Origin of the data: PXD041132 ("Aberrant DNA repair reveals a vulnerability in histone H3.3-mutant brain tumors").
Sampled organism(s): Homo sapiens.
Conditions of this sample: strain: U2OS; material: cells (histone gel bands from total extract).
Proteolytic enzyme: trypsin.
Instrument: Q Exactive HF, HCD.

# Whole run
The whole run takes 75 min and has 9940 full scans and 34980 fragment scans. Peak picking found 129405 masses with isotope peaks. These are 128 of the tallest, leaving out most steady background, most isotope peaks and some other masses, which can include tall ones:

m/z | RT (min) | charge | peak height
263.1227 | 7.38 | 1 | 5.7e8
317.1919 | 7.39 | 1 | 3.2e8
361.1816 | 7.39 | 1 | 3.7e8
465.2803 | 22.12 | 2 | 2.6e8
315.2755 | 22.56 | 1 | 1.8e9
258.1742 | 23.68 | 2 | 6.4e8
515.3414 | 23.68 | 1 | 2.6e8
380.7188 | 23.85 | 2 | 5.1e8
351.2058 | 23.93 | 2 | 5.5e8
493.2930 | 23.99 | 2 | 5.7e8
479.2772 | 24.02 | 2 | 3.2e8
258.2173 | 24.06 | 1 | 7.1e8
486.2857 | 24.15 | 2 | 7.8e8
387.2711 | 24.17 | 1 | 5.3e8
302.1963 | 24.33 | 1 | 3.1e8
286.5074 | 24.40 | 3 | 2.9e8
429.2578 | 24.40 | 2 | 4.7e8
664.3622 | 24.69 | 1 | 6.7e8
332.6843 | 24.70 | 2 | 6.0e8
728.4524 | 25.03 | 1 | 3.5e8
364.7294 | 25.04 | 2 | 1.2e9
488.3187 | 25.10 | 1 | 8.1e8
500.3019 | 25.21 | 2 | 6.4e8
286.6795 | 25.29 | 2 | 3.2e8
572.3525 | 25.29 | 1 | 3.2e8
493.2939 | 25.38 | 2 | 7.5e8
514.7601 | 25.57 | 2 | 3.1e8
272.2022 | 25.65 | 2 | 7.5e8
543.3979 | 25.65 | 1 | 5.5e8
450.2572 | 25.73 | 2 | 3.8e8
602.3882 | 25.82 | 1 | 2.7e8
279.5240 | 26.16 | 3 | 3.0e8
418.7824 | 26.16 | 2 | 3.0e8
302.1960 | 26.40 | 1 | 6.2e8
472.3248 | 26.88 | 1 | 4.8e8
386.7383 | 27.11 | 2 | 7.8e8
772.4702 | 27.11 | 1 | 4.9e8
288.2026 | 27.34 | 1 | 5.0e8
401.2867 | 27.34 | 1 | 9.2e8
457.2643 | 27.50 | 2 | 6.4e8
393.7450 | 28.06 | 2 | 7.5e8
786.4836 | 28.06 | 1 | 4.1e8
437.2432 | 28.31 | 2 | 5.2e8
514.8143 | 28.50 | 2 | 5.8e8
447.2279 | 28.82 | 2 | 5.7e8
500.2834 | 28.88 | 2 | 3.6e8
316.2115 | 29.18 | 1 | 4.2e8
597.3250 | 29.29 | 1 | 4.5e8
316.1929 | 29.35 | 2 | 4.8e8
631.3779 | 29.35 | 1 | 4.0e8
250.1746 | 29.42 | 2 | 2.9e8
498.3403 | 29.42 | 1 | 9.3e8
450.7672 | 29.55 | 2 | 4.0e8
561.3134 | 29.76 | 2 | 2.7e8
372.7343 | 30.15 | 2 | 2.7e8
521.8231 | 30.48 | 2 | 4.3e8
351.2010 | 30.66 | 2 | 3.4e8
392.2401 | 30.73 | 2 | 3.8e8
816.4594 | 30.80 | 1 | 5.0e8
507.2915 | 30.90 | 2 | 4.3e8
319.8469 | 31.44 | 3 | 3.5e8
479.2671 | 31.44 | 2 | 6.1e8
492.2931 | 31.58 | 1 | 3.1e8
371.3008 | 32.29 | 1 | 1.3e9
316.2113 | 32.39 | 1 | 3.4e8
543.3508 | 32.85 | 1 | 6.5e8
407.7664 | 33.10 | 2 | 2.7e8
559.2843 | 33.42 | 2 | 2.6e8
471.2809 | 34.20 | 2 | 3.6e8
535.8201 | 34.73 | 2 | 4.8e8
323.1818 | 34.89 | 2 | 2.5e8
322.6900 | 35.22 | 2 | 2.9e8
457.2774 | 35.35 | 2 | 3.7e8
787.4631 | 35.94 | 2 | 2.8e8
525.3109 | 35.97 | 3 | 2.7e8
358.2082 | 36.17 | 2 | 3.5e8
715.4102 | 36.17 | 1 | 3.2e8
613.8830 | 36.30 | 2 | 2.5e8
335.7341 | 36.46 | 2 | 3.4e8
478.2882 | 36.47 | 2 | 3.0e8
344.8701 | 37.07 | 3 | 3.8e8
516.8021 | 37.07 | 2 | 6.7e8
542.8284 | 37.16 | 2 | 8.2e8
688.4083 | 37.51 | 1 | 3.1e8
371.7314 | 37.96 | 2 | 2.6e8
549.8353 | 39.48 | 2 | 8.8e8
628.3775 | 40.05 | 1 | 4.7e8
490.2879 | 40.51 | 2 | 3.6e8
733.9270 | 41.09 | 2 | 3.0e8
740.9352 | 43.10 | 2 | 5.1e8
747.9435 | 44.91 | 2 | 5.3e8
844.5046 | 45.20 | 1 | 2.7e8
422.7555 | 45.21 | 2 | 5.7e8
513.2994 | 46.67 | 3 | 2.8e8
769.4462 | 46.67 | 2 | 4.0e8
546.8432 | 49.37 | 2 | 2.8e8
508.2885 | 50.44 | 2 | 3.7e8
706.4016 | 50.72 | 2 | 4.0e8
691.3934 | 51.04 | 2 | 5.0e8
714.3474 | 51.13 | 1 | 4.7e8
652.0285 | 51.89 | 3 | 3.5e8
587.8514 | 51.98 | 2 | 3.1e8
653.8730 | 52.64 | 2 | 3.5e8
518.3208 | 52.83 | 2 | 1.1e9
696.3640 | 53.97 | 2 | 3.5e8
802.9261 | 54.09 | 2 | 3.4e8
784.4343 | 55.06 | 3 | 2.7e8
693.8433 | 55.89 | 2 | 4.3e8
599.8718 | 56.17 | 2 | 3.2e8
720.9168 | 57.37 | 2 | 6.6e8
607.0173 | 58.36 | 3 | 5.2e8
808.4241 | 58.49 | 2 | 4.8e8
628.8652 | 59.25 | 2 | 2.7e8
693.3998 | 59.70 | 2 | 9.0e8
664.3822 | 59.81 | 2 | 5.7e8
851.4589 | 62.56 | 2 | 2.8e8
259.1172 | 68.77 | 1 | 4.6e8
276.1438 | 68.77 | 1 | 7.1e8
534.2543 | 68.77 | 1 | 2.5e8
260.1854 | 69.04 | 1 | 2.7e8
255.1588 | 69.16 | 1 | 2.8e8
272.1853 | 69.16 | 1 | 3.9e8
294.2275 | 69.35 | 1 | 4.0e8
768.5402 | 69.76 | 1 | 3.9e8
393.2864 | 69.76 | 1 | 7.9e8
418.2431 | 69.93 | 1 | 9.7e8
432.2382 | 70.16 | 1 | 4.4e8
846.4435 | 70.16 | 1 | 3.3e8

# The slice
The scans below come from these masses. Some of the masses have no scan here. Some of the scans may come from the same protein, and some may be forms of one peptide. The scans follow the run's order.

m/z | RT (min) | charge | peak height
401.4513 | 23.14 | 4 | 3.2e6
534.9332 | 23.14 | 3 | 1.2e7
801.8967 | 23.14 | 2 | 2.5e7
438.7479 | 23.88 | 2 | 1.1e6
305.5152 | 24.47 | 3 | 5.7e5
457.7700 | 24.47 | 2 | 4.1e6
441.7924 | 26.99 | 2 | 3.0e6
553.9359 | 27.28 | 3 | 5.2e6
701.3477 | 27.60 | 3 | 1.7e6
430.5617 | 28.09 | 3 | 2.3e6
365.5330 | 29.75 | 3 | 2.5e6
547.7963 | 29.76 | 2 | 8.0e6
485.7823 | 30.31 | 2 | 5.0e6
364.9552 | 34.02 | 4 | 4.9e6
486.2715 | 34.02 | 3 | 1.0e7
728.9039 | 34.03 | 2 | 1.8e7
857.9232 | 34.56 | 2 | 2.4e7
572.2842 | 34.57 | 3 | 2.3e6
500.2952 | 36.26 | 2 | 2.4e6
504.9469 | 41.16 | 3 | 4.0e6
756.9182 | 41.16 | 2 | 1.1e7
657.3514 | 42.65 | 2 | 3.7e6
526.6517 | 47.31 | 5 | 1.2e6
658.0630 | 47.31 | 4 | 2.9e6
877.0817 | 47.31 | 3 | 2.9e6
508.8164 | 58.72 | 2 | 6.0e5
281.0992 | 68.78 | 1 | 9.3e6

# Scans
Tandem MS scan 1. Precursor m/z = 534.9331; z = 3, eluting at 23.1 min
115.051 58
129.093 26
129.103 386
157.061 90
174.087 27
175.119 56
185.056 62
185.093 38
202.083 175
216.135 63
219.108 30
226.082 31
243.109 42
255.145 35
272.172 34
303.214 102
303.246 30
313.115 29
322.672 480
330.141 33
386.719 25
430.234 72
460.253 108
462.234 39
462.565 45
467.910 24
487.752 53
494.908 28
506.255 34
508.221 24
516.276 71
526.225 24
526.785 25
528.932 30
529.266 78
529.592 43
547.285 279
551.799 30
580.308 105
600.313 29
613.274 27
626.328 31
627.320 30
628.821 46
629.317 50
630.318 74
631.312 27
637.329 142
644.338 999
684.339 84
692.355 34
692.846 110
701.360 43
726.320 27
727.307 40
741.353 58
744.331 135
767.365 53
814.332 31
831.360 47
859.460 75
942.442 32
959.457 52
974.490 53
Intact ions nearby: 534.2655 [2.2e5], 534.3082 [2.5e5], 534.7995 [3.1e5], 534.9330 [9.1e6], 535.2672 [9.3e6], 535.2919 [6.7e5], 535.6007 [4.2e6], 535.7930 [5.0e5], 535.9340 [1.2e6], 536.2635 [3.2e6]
Labelled peaks: 175.12 (y1 +R); 272.17 (y2 +P); 460.25 (y4 +ST); 547.29 (y5 +S); 644.34 (y6 +P); 322.67 (y6^2); 386.72 (y7^2 +K); 859.46 (y8 +S); 430.23 (y8^2); 974.49 (y9 +D); 487.75 (y9^2); 551.80 (y10^2 +K); 580.31 (y11^2 +G); 637.33 (y12^2 +N); 701.36 (y13^2 +Q); 467.91 (y13^3); 202.08 (b2 +SN); 330.14 (b3 +Q); 744.33 (b7); 831.36 (b8 +S); 959.46 (b9 +K); 255.15 (y2-17); 626.33 (y6-18); 628.82 (y12-17^2); 692.36 (y13-18^2); 692.85 (y13-17^2); 185.06 (b2-17); 313.12 (b3-17); 726.32 (b7-18); 727.31 (b7-17); 814.33 (b8-17); 174.09 (a2); 528.93 (p-18^3); 185.09 (internal PS); 216.14 (internal SK); 243.11 (internal NQ)
Match: SNQNGKDSKPSSTPR
Chance of being right: 99%
Competing matches: n/a
Protein: Nucleophosmin (NPM1, P06748)

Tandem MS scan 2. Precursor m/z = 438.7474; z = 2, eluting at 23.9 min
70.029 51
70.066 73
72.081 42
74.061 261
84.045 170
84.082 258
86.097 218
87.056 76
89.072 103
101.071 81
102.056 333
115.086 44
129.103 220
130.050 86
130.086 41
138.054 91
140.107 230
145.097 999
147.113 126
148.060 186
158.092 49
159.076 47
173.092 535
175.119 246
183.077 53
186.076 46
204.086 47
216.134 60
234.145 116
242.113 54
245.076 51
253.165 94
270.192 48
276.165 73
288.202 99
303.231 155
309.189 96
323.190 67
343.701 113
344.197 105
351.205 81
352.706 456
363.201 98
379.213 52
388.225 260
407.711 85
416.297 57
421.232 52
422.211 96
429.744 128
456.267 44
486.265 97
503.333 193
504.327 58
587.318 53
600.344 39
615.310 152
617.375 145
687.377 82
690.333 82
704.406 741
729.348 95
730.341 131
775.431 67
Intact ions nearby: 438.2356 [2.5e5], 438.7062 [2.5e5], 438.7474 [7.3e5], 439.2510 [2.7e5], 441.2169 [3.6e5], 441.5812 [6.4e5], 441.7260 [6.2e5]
Labelled peaks: 175.12 (y1 +R); 288.20 (y2 +L); 416.30 (y3 +K); 503.33 (y4 +S); 617.38 (y5 +N); 309.19 (y5^2); 704.41 (y6 +S); 352.71 (y6^2); 775.43 (y7 +A); 388.23 (y7^2); 173.09 (b2 +TA); 158.09 (y1-17); 270.19 (y2-18); 600.34 (y5-17); 687.38 (y6-17); 343.70 (y6-18^2); 344.20 (y6-17^2); 379.21 (y7-18^2); 242.11 (b3-18); 74.06 (a1); 145.10 (a2); 429.74 (p-18^2); 159.08 (internal AS); 216.13 (internal SK); 84.08 (Imm-K-17); 86.10 (Imm-L/I); 87.06 (Imm-N)
Match: TASNSKLR
Chance of being right: 99%
Competing matches: n/a
Protein: GDP-L-fucose synthase (GFUS, Q13630)

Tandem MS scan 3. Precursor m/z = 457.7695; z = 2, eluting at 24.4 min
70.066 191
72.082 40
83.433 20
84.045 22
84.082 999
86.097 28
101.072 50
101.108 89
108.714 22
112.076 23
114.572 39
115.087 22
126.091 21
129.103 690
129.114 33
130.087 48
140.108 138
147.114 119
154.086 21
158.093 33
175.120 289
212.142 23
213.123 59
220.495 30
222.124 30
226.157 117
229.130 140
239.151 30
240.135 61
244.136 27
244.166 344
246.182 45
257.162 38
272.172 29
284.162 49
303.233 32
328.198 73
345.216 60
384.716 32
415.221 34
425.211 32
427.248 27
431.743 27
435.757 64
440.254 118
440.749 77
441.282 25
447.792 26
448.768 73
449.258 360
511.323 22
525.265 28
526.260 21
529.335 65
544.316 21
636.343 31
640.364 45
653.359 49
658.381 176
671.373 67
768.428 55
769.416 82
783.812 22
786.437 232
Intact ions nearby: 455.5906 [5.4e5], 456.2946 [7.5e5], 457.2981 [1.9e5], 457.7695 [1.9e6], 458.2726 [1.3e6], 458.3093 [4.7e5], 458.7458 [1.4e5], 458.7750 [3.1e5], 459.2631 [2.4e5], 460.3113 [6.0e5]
Labelled peaks: 147.11 (y1 +K); 244.17 (y2 +P); 345.22 (y3 +T); 529.34 (y4 +K(prop)); 658.38 (y5 +E); 786.44 (y6 +Q); 257.16 (b2 +KQ); 671.37 (b5 +EK(prop)T); 768.43 (b6 +P); 384.72 (b6^2); 129.10 (y1-18); 130.09 (y1-17); 226.16 (y2-18); 511.32 (y4-18); 640.36 (y5-18); 769.42 (y6-17); 239.15 (b2-18); 240.14 (b2-17); 653.36 (b5-18); 101.11 (a1); 448.77 (p-18^2); 449.26 (p-17^2); 415.22 (internal EK(prop)T); 70.07 (Imm-P); 84.05 (Imm-E-18); 84.08 (Imm-K-17); 101.07 (Imm-Q)
Match: KQEK(prop)TPK
Chance of being right: 90%
Competing matches: n/a
Protein: Nucleophosmin (NPM1, P06748) (or a close relative)

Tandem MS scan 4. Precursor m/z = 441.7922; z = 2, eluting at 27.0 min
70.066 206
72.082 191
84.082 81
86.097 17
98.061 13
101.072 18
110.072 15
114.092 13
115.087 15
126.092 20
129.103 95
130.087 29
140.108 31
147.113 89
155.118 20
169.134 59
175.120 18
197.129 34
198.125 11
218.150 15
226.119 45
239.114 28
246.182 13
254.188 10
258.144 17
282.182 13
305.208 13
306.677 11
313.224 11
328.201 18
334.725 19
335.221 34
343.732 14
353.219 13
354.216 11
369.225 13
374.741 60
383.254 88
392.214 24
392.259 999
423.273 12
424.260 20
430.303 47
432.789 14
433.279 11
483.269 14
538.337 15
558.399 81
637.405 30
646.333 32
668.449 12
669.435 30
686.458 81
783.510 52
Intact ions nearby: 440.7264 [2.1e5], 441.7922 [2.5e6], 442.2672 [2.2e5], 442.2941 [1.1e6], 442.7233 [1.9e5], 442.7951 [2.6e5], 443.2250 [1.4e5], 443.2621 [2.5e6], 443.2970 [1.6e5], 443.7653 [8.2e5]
Labelled peaks: 147.11 (y1 +K); 246.18 (y2 +V); 430.30 (y3 +K(prop)); 558.40 (y4 +K); 686.46 (y5 +Q); 343.73 (y5^2); 783.51 (y6 +P); 392.26 (y6^2); 197.13 (b2 +VP); 637.41 (b5 +QKK(prop)); 129.10 (y1-18); 130.09 (y1-17); 669.44 (y5-17); 335.22 (y5-17^2); 169.13 (a2); 432.79 (p-18^2); 433.28 (p-17^2); 198.13 (internal PQ-28); 226.12 (internal PQ); 313.22 (internal KK(prop)); 354.22 (internal PQK); 538.34 (internal PQKK(prop)); 70.07 (Imm-P); 72.08 (Imm-V); 84.08 (Imm-K-17); 101.07 (Imm-Q)
Match: VPQKK(prop)VK
Chance of being right: 85%
Competing matches: n/a
Protein: Nucleophosmin (NPM1, P06748)

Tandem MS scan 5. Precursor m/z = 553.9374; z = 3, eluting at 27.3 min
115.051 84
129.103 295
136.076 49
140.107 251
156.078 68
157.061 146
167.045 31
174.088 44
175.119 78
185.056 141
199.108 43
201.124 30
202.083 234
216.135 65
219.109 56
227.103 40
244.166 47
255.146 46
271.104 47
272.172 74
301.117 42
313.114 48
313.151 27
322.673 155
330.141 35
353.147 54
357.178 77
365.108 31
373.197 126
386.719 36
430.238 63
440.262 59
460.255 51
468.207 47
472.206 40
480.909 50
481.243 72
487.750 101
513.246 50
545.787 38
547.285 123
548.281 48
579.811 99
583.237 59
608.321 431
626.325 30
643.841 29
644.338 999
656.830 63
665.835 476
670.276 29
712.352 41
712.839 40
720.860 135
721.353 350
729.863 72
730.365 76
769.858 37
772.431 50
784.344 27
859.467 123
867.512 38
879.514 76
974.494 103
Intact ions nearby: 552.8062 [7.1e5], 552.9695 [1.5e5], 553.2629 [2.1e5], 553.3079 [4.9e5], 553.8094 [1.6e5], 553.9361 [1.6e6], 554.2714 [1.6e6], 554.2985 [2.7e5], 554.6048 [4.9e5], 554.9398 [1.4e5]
Relative to scan 1, the neutral mass is about 57.01 Da heavier. Recurring here: that scan's y5, y6, y6^2, y7^2, y8, y8^2, y9 and y9^2. Shifted by that mass, divided by the ion's charge: that scan's y12^2 to 665.84, y13^2 to 729.86.
Labelled peaks: 175.12 (y1 +R); 272.17 (y2 +P); 460.26 (y4 +ST); 547.29 (y5 +S); 644.34 (y6 +P); 322.67 (y6^2); 772.43 (y7 +K); 386.72 (y7^2); 859.47 (y8 +S); 430.24 (y8^2); 974.49 (y9 +D); 487.75 (y9^2); 665.84 (y12^2 +NGK(cam)); 729.86 (y13^2 +Q); 202.08 (b2 +SN); 330.14 (b3 +Q); 255.15 (y2-17); 626.33 (y6-18); 656.83 (y12-18^2); 720.86 (y13-18^2); 721.35 (y13-17^2); 185.06 (b2-17); 313.11 (b3-17); 174.09 (a2); 199.11 (internal TP); 216.14 (internal SK); 730.37 (y13^2 13C)
Match: SNQNGK(cam)DSKPSSTPR
Chance of being right: 70%
Competing matches: n/a
Protein: Nucleophosmin (NPM1, P06748), if the peptide is right

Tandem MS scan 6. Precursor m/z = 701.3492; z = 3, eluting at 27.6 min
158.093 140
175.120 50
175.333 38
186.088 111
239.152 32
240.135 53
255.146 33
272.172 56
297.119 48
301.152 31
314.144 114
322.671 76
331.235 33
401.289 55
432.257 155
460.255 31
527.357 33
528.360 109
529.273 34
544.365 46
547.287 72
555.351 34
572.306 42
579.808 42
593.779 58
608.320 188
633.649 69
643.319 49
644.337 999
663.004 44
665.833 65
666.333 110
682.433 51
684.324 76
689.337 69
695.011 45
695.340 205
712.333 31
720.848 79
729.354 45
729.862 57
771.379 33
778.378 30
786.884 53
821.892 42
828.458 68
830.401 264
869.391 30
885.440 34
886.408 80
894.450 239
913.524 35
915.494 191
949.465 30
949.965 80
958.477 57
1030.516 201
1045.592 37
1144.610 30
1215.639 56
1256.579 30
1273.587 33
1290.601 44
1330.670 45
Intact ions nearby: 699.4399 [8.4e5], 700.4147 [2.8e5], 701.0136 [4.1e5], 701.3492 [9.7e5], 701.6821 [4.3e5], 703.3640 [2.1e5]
Labelled peaks: 175.12 (y1 +R); 272.17 (y2 +P); 460.26 (y4 +ST); 547.29 (y5 +S); 644.34 (y6 +P); 322.67 (y6^2); 828.46 (y7 +K(prop)); 915.49 (y8 +S); 1030.52 (y9 +D); 579.81 (y10^2 +K); 1215.64 (y11 +G); 608.32 (y11^2); 1330.67 (y12 +N(deam)); 665.83 (y12^2); 729.86 (y13^2 +Q); 786.88 (y14^2 +N); 830.40 (y15^2 +S); 894.45 (y16^2 +K); 958.48 (y17^2 +Q); 663.00 (y18^3 +A); 186.09 (b2 +NA); 314.14 (b3 +Q); 529.27 (b5 +KS); 643.32 (b6 +N); 771.38 (b7 +Q); 886.41 (b8 +N(deam)); 593.78 (b11^2 +GKD); 1273.59 (b12 +S); 729.35 (b13^2 +K(prop)); 255.15 (y2-17); 778.38 (y14-17^2); 821.89 (y15-17^2); 885.44 (y16-18^2); 949.47 (y17-18^2); 949.97 (y17-17^2); 297.12 (b3-17); 869.39 (b8-17); 720.85 (b13-17^2); 158.09 (a2); 695.01 (p-18^3); 695.34 (p-17^3); 301.15 (internal N(deam)GK); 666.33 (y12^2 13C)
Match: NAQKSNQN(deam)GKDSK(prop)PSSTPR isolated at M+1
Chance of being right: 90%
Competing matches: n/a
Protein: Nucleophosmin (NPM1, P06748)

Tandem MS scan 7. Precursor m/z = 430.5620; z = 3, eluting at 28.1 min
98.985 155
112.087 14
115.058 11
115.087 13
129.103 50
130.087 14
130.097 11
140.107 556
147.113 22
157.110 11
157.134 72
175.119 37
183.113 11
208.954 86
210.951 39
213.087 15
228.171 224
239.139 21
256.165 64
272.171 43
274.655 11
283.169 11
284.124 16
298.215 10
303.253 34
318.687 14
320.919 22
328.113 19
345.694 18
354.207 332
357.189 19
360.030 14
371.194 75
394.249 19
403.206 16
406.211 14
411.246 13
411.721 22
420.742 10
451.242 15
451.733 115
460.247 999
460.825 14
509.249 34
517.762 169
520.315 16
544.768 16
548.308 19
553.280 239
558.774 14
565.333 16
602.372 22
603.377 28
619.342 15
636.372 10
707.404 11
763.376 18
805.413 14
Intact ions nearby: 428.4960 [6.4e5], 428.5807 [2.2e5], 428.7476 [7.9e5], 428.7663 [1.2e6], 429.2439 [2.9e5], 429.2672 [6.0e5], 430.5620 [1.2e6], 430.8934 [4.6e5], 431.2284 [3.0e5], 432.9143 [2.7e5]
Labelled peaks: 175.12 (y1 +R); 272.17 (y2 +P); 565.33 (y4 +HR); 283.17 (y4^2); 636.37 (y5 +A); 318.69 (y5^2); 707.40 (y6 +A); 354.21 (y6^2); 411.72 (y7^2 +D); 460.25 (y8^2 +P); 517.76 (y9^2 +D); 553.28 (y10^2 +A); 256.17 (b2 +K(prop)A); 371.19 (b3 +D); 157.11 (y1-18); 411.25 (y3-17); 548.31 (y4-17); 274.66 (y4-17^2); 619.34 (y5-17); 345.69 (y6-17^2); 805.41 (y7-17); 403.21 (y7-17^2); 451.24 (y8-18^2); 451.73 (y8-17^2); 509.25 (y9-17^2); 544.77 (y10-17^2); 239.14 (b2-17); 157.13 (a1); 228.17 (a2); 213.09 (internal DP); 284.12 (internal ADP); 328.11 (internal DPD); 112.09 (Imm-R-17)
Match: K(prop)ADPDAAHRPR
Chance of being right: 80%
Competing matches: (prop)-KADPDAAHRPR (prob. 5%)
The fragments leave the site open.
Protein: RNA demethylase ALKBH5 (ALKBH5, Q6P6C2)

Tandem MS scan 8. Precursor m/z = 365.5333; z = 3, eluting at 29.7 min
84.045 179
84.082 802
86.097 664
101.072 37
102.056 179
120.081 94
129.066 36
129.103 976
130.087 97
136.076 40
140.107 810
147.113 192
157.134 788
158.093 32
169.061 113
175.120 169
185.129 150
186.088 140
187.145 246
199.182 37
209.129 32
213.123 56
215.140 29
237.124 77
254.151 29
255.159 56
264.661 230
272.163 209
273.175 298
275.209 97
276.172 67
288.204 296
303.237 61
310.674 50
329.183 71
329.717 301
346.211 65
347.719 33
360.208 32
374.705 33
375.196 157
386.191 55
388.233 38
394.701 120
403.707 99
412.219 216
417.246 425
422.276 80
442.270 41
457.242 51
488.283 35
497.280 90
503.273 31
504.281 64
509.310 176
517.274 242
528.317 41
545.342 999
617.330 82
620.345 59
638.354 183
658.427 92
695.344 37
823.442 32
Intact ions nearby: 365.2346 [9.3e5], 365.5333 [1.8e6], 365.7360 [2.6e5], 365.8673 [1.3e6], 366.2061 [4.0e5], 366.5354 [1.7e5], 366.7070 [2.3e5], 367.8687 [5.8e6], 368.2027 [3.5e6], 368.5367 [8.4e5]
Labelled peaks: 147.11 (y1 +K); 275.21 (y2 +K); 422.28 (y3 +F); 509.31 (y4 +S); 255.16 (y4^2); 638.35 (y5 +E); 823.44 (y7 +GQ); 412.22 (y7^2); 504.28 (y8^2 +K(prop)); 272.16 (b2 +SK(prop)); 329.18 (b3 +G); 457.24 (b4 +Q); 129.10 (y1-18); 130.09 (y1-17); 620.35 (y5-18); 310.67 (y5-18^2); 374.71 (y6-18^2); 375.20 (y6-17^2); 403.71 (y7-17^2); 254.15 (b2-18); 84.05 (Imm-E-18); 84.08 (Imm-K-17); 101.07 (Imm-Q); 102.06 (Imm-E); 120.08 (Imm-F)
Match: SK(prop)GQESFKK
Chance of being right: 90%
Competing matches: n/a
Protein: Nucleophosmin (NPM1, P06748)

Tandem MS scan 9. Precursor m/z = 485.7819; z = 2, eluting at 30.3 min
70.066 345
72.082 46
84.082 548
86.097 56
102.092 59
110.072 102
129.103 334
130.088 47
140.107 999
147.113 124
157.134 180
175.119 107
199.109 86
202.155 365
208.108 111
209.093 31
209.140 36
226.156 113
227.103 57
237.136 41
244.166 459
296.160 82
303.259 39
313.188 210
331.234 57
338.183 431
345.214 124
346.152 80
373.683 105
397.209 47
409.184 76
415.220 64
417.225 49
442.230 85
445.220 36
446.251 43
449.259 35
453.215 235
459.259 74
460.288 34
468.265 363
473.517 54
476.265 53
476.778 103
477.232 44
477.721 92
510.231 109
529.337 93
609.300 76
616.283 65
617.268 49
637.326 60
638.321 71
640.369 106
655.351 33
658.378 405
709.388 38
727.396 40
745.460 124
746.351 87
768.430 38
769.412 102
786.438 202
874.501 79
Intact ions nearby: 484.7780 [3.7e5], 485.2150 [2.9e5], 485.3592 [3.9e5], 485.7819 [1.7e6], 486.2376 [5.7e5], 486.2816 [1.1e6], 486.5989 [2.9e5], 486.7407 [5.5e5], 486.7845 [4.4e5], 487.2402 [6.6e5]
Against scan 3, this peptide measures about 56.02 Da heavier. The peaks in common include scan 3's y1, y2, y3, y4, y5 and y6. Moved by the same mass: scan 3's b2 to 313.19, b5 to 727.40.
Labelled peaks: 147.11 (y1 +K); 244.17 (y2 +P); 345.21 (y3 +T); 529.34 (y4 +K(prop)); 658.38 (y5 +E); 786.44 (y6 +Q); 313.19 (b2 +K(prop)Q); 442.23 (b3 +E); 727.40 (b5 +K(prop)T); 129.10 (y1-18); 130.09 (y1-17); 226.16 (y2-18); 640.37 (y5-18); 768.43 (y6-18); 769.41 (y6-17); 296.16 (b2-17); 709.39 (b5-18); 157.13 (a1); 476.78 (p-18^2); 397.21 (internal EK(prop)T-18); 415.22 (internal EK(prop)T); 70.07 (Imm-P); 84.08 (Imm-K-17)
Match: K(prop)QEK(prop)TPK
Chance of being right: 90%
Competing matches: n/a
Protein: Nucleophosmin (NPM1, P06748) (or a close relative)

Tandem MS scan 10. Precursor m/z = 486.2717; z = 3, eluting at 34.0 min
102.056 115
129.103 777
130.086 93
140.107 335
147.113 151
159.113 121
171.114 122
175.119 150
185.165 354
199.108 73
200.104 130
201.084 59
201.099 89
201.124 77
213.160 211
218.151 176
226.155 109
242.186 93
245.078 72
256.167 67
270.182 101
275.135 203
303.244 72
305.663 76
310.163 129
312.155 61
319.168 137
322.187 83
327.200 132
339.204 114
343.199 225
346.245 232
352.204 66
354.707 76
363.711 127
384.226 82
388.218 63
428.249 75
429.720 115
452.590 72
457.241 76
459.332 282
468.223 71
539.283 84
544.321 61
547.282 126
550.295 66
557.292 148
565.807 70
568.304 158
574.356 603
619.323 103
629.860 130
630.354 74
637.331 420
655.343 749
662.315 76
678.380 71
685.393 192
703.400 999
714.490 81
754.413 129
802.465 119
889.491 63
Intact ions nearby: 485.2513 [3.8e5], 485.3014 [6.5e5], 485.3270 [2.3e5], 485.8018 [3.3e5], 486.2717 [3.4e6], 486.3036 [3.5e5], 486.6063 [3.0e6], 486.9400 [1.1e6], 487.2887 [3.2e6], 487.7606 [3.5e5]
Labelled peaks: 147.11 (y1 +K); 218.15 (y2 +A); 346.25 (y3 +K); 459.33 (y4 +I); 574.36 (y5 +D); 703.40 (y6 +E); 352.20 (y6^2); 802.47 (y7 +V); 889.49 (y8 +S); 565.81 (y11^2 +GPS); 629.86 (y12^2 +K); 678.38 (y13^2 +P); 452.59 (y13^3); 199.11 (b2 +TP); 327.20 (b3 +K); 384.23 (b4 +G); 568.30 (b6 +PS); 655.34 (b7 +S); 754.41 (b8 +V); 129.10 (y1-18); 130.09 (y1-17); 201.12 (y2-17); 685.39 (y6-18); 343.20 (y6-18^2); 557.29 (y11-17^2); 550.30 (b6-18); 637.33 (b7-18); 319.17 (b7-18^2); 547.28 (b11-18^2); 171.11 (a2); 226.16 (internal PK); 242.19 (internal IK); 245.08 (internal ED); 428.25 (internal DIKA); 102.06 (Imm-E)
Match: TPKGPSSVEDIKAK
Chance of being right: 99%
Competing matches: n/a
Protein: Nucleophosmin (NPM1, P06748)

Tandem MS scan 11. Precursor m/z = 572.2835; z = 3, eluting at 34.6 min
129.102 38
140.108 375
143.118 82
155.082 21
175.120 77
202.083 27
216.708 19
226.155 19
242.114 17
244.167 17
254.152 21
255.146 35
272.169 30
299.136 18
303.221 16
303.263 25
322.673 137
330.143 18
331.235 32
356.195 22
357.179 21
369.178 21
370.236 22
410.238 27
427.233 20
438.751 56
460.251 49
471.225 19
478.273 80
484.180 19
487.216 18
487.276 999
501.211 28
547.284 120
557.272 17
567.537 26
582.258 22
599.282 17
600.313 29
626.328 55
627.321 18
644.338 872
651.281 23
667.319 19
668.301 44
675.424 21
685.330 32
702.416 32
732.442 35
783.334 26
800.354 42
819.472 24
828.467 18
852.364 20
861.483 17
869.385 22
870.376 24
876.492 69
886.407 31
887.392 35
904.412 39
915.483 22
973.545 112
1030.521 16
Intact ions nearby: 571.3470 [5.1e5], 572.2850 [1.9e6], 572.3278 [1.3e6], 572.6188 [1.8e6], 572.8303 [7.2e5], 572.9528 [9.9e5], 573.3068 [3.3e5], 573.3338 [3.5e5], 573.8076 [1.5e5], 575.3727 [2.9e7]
Relative to scan 1, this peptide measures about 112.05 Da heavier. The peaks in common include that scan's b2, b3, y1, y2, y4, y5, y6 and y6^2.
Labelled peaks: 175.12 (y1 +R); 272.17 (y2 +P); 460.25 (y4 +ST); 547.28 (y5 +S); 644.34 (y6 +P); 322.67 (y6^2); 828.47 (y7 +K(prop)); 915.48 (y8 +S); 1030.52 (y9 +D); 202.08 (b2 +SN); 330.14 (b3 +Q); 501.21 (b5 +NG); 685.33 (b6 +K(prop)); 800.35 (b7 +D); 887.39 (b8 +S); 255.15 (y2-17); 356.20 (y3-17); 626.33 (y6-18); 627.32 (y6-17); 484.18 (b5-17); 667.32 (b6-18); 668.30 (b6-17); 783.33 (b7-17); 869.39 (b8-18); 357.18 (internal GK(prop)D)
Match: SNQNGK(prop)DSK(prop)PSSTPR
Chance of being right: 90%
Competing matches: n/a
Protein: Nucleophosmin (NPM1, P06748)

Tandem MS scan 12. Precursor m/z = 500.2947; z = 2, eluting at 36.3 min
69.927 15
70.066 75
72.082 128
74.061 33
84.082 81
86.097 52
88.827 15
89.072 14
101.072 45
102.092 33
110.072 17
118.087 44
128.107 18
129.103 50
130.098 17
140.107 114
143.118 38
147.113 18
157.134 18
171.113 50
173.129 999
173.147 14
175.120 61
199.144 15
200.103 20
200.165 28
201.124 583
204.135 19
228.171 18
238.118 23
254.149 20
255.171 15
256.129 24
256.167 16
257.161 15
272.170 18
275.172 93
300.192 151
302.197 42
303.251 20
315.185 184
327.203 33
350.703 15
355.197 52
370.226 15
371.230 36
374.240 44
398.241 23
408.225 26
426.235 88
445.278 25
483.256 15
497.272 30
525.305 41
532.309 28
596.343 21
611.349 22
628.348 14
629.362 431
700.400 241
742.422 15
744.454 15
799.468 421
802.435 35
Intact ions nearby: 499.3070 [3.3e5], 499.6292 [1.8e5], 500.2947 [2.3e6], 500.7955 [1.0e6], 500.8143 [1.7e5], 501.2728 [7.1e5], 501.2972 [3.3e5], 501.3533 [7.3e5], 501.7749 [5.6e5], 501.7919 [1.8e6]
Labelled peaks: 147.11 (y1 +K); 204.14 (y2 +G); 275.17 (y3 +A); 374.24 (y4 +V); 445.28 (y5 +A); 532.31 (y6 +S); 629.36 (y7 +P); 315.19 (y7^2); 700.40 (y8 +A); 350.70 (y8^2); 799.47 (y9 +V); 201.12 (b2 +TV); 300.19 (b3 +V); 371.23 (b4 +A); 129.10 (y1-18); 257.16 (y3-18); 611.35 (y7-18); 74.06 (a1); 173.13 (a2); 143.12 (internal VA-28); 171.11 (internal VA); 199.14 (internal VV); 238.12 (internal APS-18); 256.13 (internal APS); 355.20 (internal VAPS); 426.24 (internal PSAVA); 483.26 (internal PSAVAG); 70.07 (Imm-P); 72.08 (Imm-V); 84.08 (Imm-K-17)
Match: TVVAPSAVAGK
Chance of being right: 99%
Competing matches: n/a
Protein: NADH dehydrogenase [ubiquinone] 1 beta subcomplex subunit 11, mitochondrial (NDUFB11, Q9NX14)

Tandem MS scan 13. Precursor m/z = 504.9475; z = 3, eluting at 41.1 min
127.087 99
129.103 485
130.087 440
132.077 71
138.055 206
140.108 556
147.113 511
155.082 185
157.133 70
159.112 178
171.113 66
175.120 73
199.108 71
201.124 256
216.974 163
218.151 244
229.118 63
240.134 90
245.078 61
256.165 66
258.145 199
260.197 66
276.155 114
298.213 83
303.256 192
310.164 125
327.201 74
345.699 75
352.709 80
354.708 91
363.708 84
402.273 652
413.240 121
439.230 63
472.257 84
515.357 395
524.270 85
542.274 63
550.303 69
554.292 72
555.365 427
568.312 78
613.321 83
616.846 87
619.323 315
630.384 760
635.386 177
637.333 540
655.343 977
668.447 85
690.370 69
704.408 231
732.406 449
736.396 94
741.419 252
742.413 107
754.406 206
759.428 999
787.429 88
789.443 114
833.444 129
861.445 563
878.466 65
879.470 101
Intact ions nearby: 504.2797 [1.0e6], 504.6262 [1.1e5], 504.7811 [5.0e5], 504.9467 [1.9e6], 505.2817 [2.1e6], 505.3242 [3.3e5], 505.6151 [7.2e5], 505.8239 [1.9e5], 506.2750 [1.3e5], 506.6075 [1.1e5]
Against scan 10, this peptide measures about 56.03 Da heavier. Shared peaks include scan 10's b2, b3, b6, b7, b8, y1 and y2. Shifted by that mass: scan 10's y3 to 402.27, y4 to 515.36, y5 to 630.38, y6 to 759.43.
Labelled peaks: 147.11 (y1 +K); 218.15 (y2 +A); 402.27 (y3 +K(prop)); 515.36 (y4 +I); 630.38 (y5 +D); 759.43 (y6 +E); 199.11 (b2 +TP); 327.20 (b3 +K); 568.31 (b6 +GPS); 655.34 (b7 +S); 754.41 (b8 +V); 129.10 (y1-18); 130.09 (y1-17); 201.12 (y2-17); 741.42 (y6-18); 550.30 (b6-18); 637.33 (b7-18); 736.40 (b8-18); 171.11 (a2); 127.09 (internal GP-28); 155.08 (internal GP); 229.12 (internal VE); 245.08 (internal ED); 256.17 (internal K(prop)A); 298.21 (internal IK(prop)); 413.24 (internal DIK(prop)); 554.29 (internal PKGPSS)
Match: TPKGPSSVEDIK(prop)AK
Chance of being right: 90%
Competing matches: n/a
Protein: Nucleophosmin (NPM1, P06748)

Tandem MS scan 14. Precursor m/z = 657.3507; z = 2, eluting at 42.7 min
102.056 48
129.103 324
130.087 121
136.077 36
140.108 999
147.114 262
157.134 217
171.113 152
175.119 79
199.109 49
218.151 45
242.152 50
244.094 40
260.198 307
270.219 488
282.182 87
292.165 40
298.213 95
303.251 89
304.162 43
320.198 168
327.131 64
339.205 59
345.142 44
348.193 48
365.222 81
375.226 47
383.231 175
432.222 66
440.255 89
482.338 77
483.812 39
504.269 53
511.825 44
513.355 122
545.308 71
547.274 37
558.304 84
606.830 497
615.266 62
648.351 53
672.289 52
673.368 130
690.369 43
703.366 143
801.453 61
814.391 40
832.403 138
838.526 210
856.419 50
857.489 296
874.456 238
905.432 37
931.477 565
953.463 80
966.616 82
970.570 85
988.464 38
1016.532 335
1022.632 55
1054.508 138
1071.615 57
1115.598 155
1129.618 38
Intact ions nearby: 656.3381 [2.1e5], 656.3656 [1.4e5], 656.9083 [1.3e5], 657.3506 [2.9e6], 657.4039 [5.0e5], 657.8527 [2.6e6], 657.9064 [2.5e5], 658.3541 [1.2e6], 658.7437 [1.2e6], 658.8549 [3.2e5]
Against scan 10, the neutral mass is about 143.11 Da lighter. Recurring here: that scan's b2 and y1. Shifted by that mass, divided by the ion's charge: scan 10's y12^2 to 558.30 (y10^2 here), y13^2 to 606.83 (y11^2 here).
Labelled peaks: 147.11 (y1 +K); 260.20 (y2 +I); 375.23 (y3 +D); 504.27 (y4 +E); 690.37 (y6 +SV); 874.46 (y8 +PS); 931.48 (y9 +G); 1115.60 (y10 +K(prop)); 558.30 (y10^2); 606.83 (y11^2 +P); 199.11 (b2 +TP); 383.23 (b3 +K(prop)); 440.26 (b4 +G); 1054.51 (b10); 129.10 (y1-18); 130.09 (y1-17); 365.22 (b3-18); 304.16 (b6-17^2); 171.11 (a2); 648.35 (p-18^2); 339.21 (internal PK(prop)G); 615.27 (internal PSSVED); 102.06 (Imm-E)
Match: TPK(prop)GPSSVEDIK
Chance of being right: 90%
Competing matches: n/a
Protein: Nucleophosmin (NPM1, P06748)

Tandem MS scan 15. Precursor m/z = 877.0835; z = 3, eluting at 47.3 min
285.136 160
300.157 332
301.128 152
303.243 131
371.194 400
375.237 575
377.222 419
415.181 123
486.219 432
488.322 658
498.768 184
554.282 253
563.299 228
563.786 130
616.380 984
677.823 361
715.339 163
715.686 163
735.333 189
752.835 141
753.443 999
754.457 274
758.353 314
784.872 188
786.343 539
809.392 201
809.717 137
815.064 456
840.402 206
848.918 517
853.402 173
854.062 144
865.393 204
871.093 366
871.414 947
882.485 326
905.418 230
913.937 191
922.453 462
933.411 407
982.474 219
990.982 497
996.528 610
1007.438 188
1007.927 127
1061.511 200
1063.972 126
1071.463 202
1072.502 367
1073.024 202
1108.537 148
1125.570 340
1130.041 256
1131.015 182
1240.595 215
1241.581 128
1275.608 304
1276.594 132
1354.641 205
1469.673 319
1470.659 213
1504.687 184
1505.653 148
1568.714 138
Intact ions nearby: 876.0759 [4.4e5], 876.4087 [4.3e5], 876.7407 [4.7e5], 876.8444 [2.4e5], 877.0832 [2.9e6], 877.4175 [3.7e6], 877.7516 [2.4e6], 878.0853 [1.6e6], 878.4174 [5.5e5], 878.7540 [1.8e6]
Labelled peaks: 375.24 (y3 +SLR); 488.32 (y4 +L); 616.38 (y5 +Q); 753.44 (y6 +H); 377.22 (y6^2); 882.49 (y7 +E); 996.53 (y8 +N); 498.77 (y8^2); 1125.57 (y9 +E); 1240.60 (y10 +D); 1354.64 (y11 +N); 677.82 (y11^2); 1469.67 (y12 +D); 735.33 (y12^2); 784.87 (y13^2 +V); 848.92 (y14^2 +K); 922.45 (y15^2 +F); 990.98 (y16^2 +H); 1072.50 (y17^2 +Y); 1130.04 (y18^2 +D); 815.06 (y19^3 +K(prop)); 853.40 (y20^3 +D); 371.19 (b3 +ADK(prop)); 486.22 (b4 +D); 786.34 (b6 +YH); 933.41 (b7 +F); 1061.51 (b8 +K); 1275.61 (b10 +VD); 1504.69 (b12 +ND); 752.84 (b12^2); 1007.44 (b16^2); 1071.46 (b17^2 +Q); 1108.54 (y9-17); 554.28 (y9-18^2); 840.40 (y14-17^2); 913.94 (y15-17^2); 982.47 (y16-17^2); 758.35 (a6); 905.42 (a7); 871.41 (p-17^3); 285.14 (internal HF); 300.16 (internal DK(prop)); 301.13 (internal YH); 415.18 (internal DK(prop)D)
Match: ADK(prop)DYHFKVDNDENEHQLSLR
Chance of being right: 90%
Competing matches: n/a
Protein: Nucleophosmin (NPM1, P06748)

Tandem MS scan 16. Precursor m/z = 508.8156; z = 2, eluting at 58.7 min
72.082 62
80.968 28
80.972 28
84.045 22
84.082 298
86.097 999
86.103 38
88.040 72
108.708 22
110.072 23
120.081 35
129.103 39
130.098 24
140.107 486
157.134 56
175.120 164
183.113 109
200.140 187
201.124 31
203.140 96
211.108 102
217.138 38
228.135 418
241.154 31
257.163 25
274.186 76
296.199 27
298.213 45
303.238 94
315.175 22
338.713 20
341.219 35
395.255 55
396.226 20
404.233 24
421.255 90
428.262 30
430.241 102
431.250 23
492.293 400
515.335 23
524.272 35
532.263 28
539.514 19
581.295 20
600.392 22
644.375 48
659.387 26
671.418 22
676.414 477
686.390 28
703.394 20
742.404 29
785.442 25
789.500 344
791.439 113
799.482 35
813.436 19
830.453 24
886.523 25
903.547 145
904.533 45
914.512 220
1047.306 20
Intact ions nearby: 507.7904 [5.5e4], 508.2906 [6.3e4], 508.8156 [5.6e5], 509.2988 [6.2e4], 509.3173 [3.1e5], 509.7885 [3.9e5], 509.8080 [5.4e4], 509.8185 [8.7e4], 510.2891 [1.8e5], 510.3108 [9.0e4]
Labelled peaks: 175.12 (y1 +R); 274.19 (y2 +V); 421.26 (y3 +F); 492.29 (y4 +A); 676.41 (y5 +K(prop)); 338.71 (y5^2); 789.50 (y6 +I); 395.26 (y6^2); 903.55 (y7 +N); 228.14 (b2 +LN); 341.22 (b3 +I); 257.16 (y2-17); 404.23 (y3-17); 659.39 (y5-17); 886.52 (y7-17); 211.11 (b2-17); 200.14 (a2); 298.21 (internal IK(prop)); 72.08 (Imm-V); 86.10 (Imm-L/I); 120.08 (Imm-F)
Match: LNIK(prop)AFVR
Chance of being right: 90%
Competing matches: n/a
Protein: Galectin-8 (LGALS8, O00214)

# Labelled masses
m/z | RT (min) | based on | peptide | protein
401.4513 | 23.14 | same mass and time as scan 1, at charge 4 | SNQNGKDSKPSSTPR | NPM1
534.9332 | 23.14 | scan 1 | SNQNGKDSKPSSTPR | NPM1
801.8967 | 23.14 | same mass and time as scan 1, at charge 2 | SNQNGKDSKPSSTPR | NPM1
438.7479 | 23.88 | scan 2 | TASNSKLR | GFUS
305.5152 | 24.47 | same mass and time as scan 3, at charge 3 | KQEK(prop)TPK | NPM1 (or a close relative)
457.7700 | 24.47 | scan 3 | KQEK(prop)TPK | NPM1 (or a close relative)
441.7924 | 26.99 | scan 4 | VPQKK(prop)VK | NPM1
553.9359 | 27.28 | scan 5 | SNQNGK(cam)DSKPSSTPR (uncertain) | NPM1, if the peptide is right
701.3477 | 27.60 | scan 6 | NAQKSNQN(deam)GKDSK(prop)PSSTPR isolated at M+1 | NPM1
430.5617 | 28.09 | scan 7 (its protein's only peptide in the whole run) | K(prop)ADPDAAHRPR (site uncertain) | ALKBH5 (rests on one peptide)
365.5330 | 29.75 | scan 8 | SK(prop)GQESFKK | NPM1
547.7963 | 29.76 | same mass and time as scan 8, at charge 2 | SK(prop)GQESFKK | NPM1
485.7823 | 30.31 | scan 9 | K(prop)QEK(prop)TPK | NPM1 (or a close relative)
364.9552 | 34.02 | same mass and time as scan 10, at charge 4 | TPKGPSSVEDIKAK | NPM1
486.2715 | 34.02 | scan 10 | TPKGPSSVEDIKAK | NPM1
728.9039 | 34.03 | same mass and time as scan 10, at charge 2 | TPKGPSSVEDIKAK | NPM1
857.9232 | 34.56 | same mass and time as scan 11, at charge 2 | SNQNGK(prop)DSK(prop)PSSTPR | NPM1
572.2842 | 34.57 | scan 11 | SNQNGK(prop)DSK(prop)PSSTPR | NPM1
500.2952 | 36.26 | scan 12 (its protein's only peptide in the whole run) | TVVAPSAVAGK | NDUFB11 (rests on one peptide)
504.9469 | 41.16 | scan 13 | TPKGPSSVEDIK(prop)AK | NPM1
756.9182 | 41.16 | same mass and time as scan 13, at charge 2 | TPKGPSSVEDIK(prop)AK | NPM1
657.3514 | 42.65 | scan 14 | TPK(prop)GPSSVEDIK | NPM1
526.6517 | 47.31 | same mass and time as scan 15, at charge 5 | ADK(prop)DYHFKVDNDENEHQLSLR | NPM1
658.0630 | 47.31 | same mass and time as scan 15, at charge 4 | ADK(prop)DYHFKVDNDENEHQLSLR | NPM1
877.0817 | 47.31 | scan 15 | ADK(prop)DYHFKVDNDENEHQLSLR | NPM1
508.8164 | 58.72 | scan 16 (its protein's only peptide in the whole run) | LNIK(prop)AFVR | LGALS8 (rests on one peptide)
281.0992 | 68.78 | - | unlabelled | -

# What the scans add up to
- Scans 1, 3, 4, 6, 8, 9, 10, 11, 13, 14 and 15: 8 peptides of Nucleophosmin (NPM1, P06748). These scans cover residues 25-45, 151-157 and 203-250 of its 294 residues. 1 of the peptides could also come from a close relative. Scan 5 may belong here too.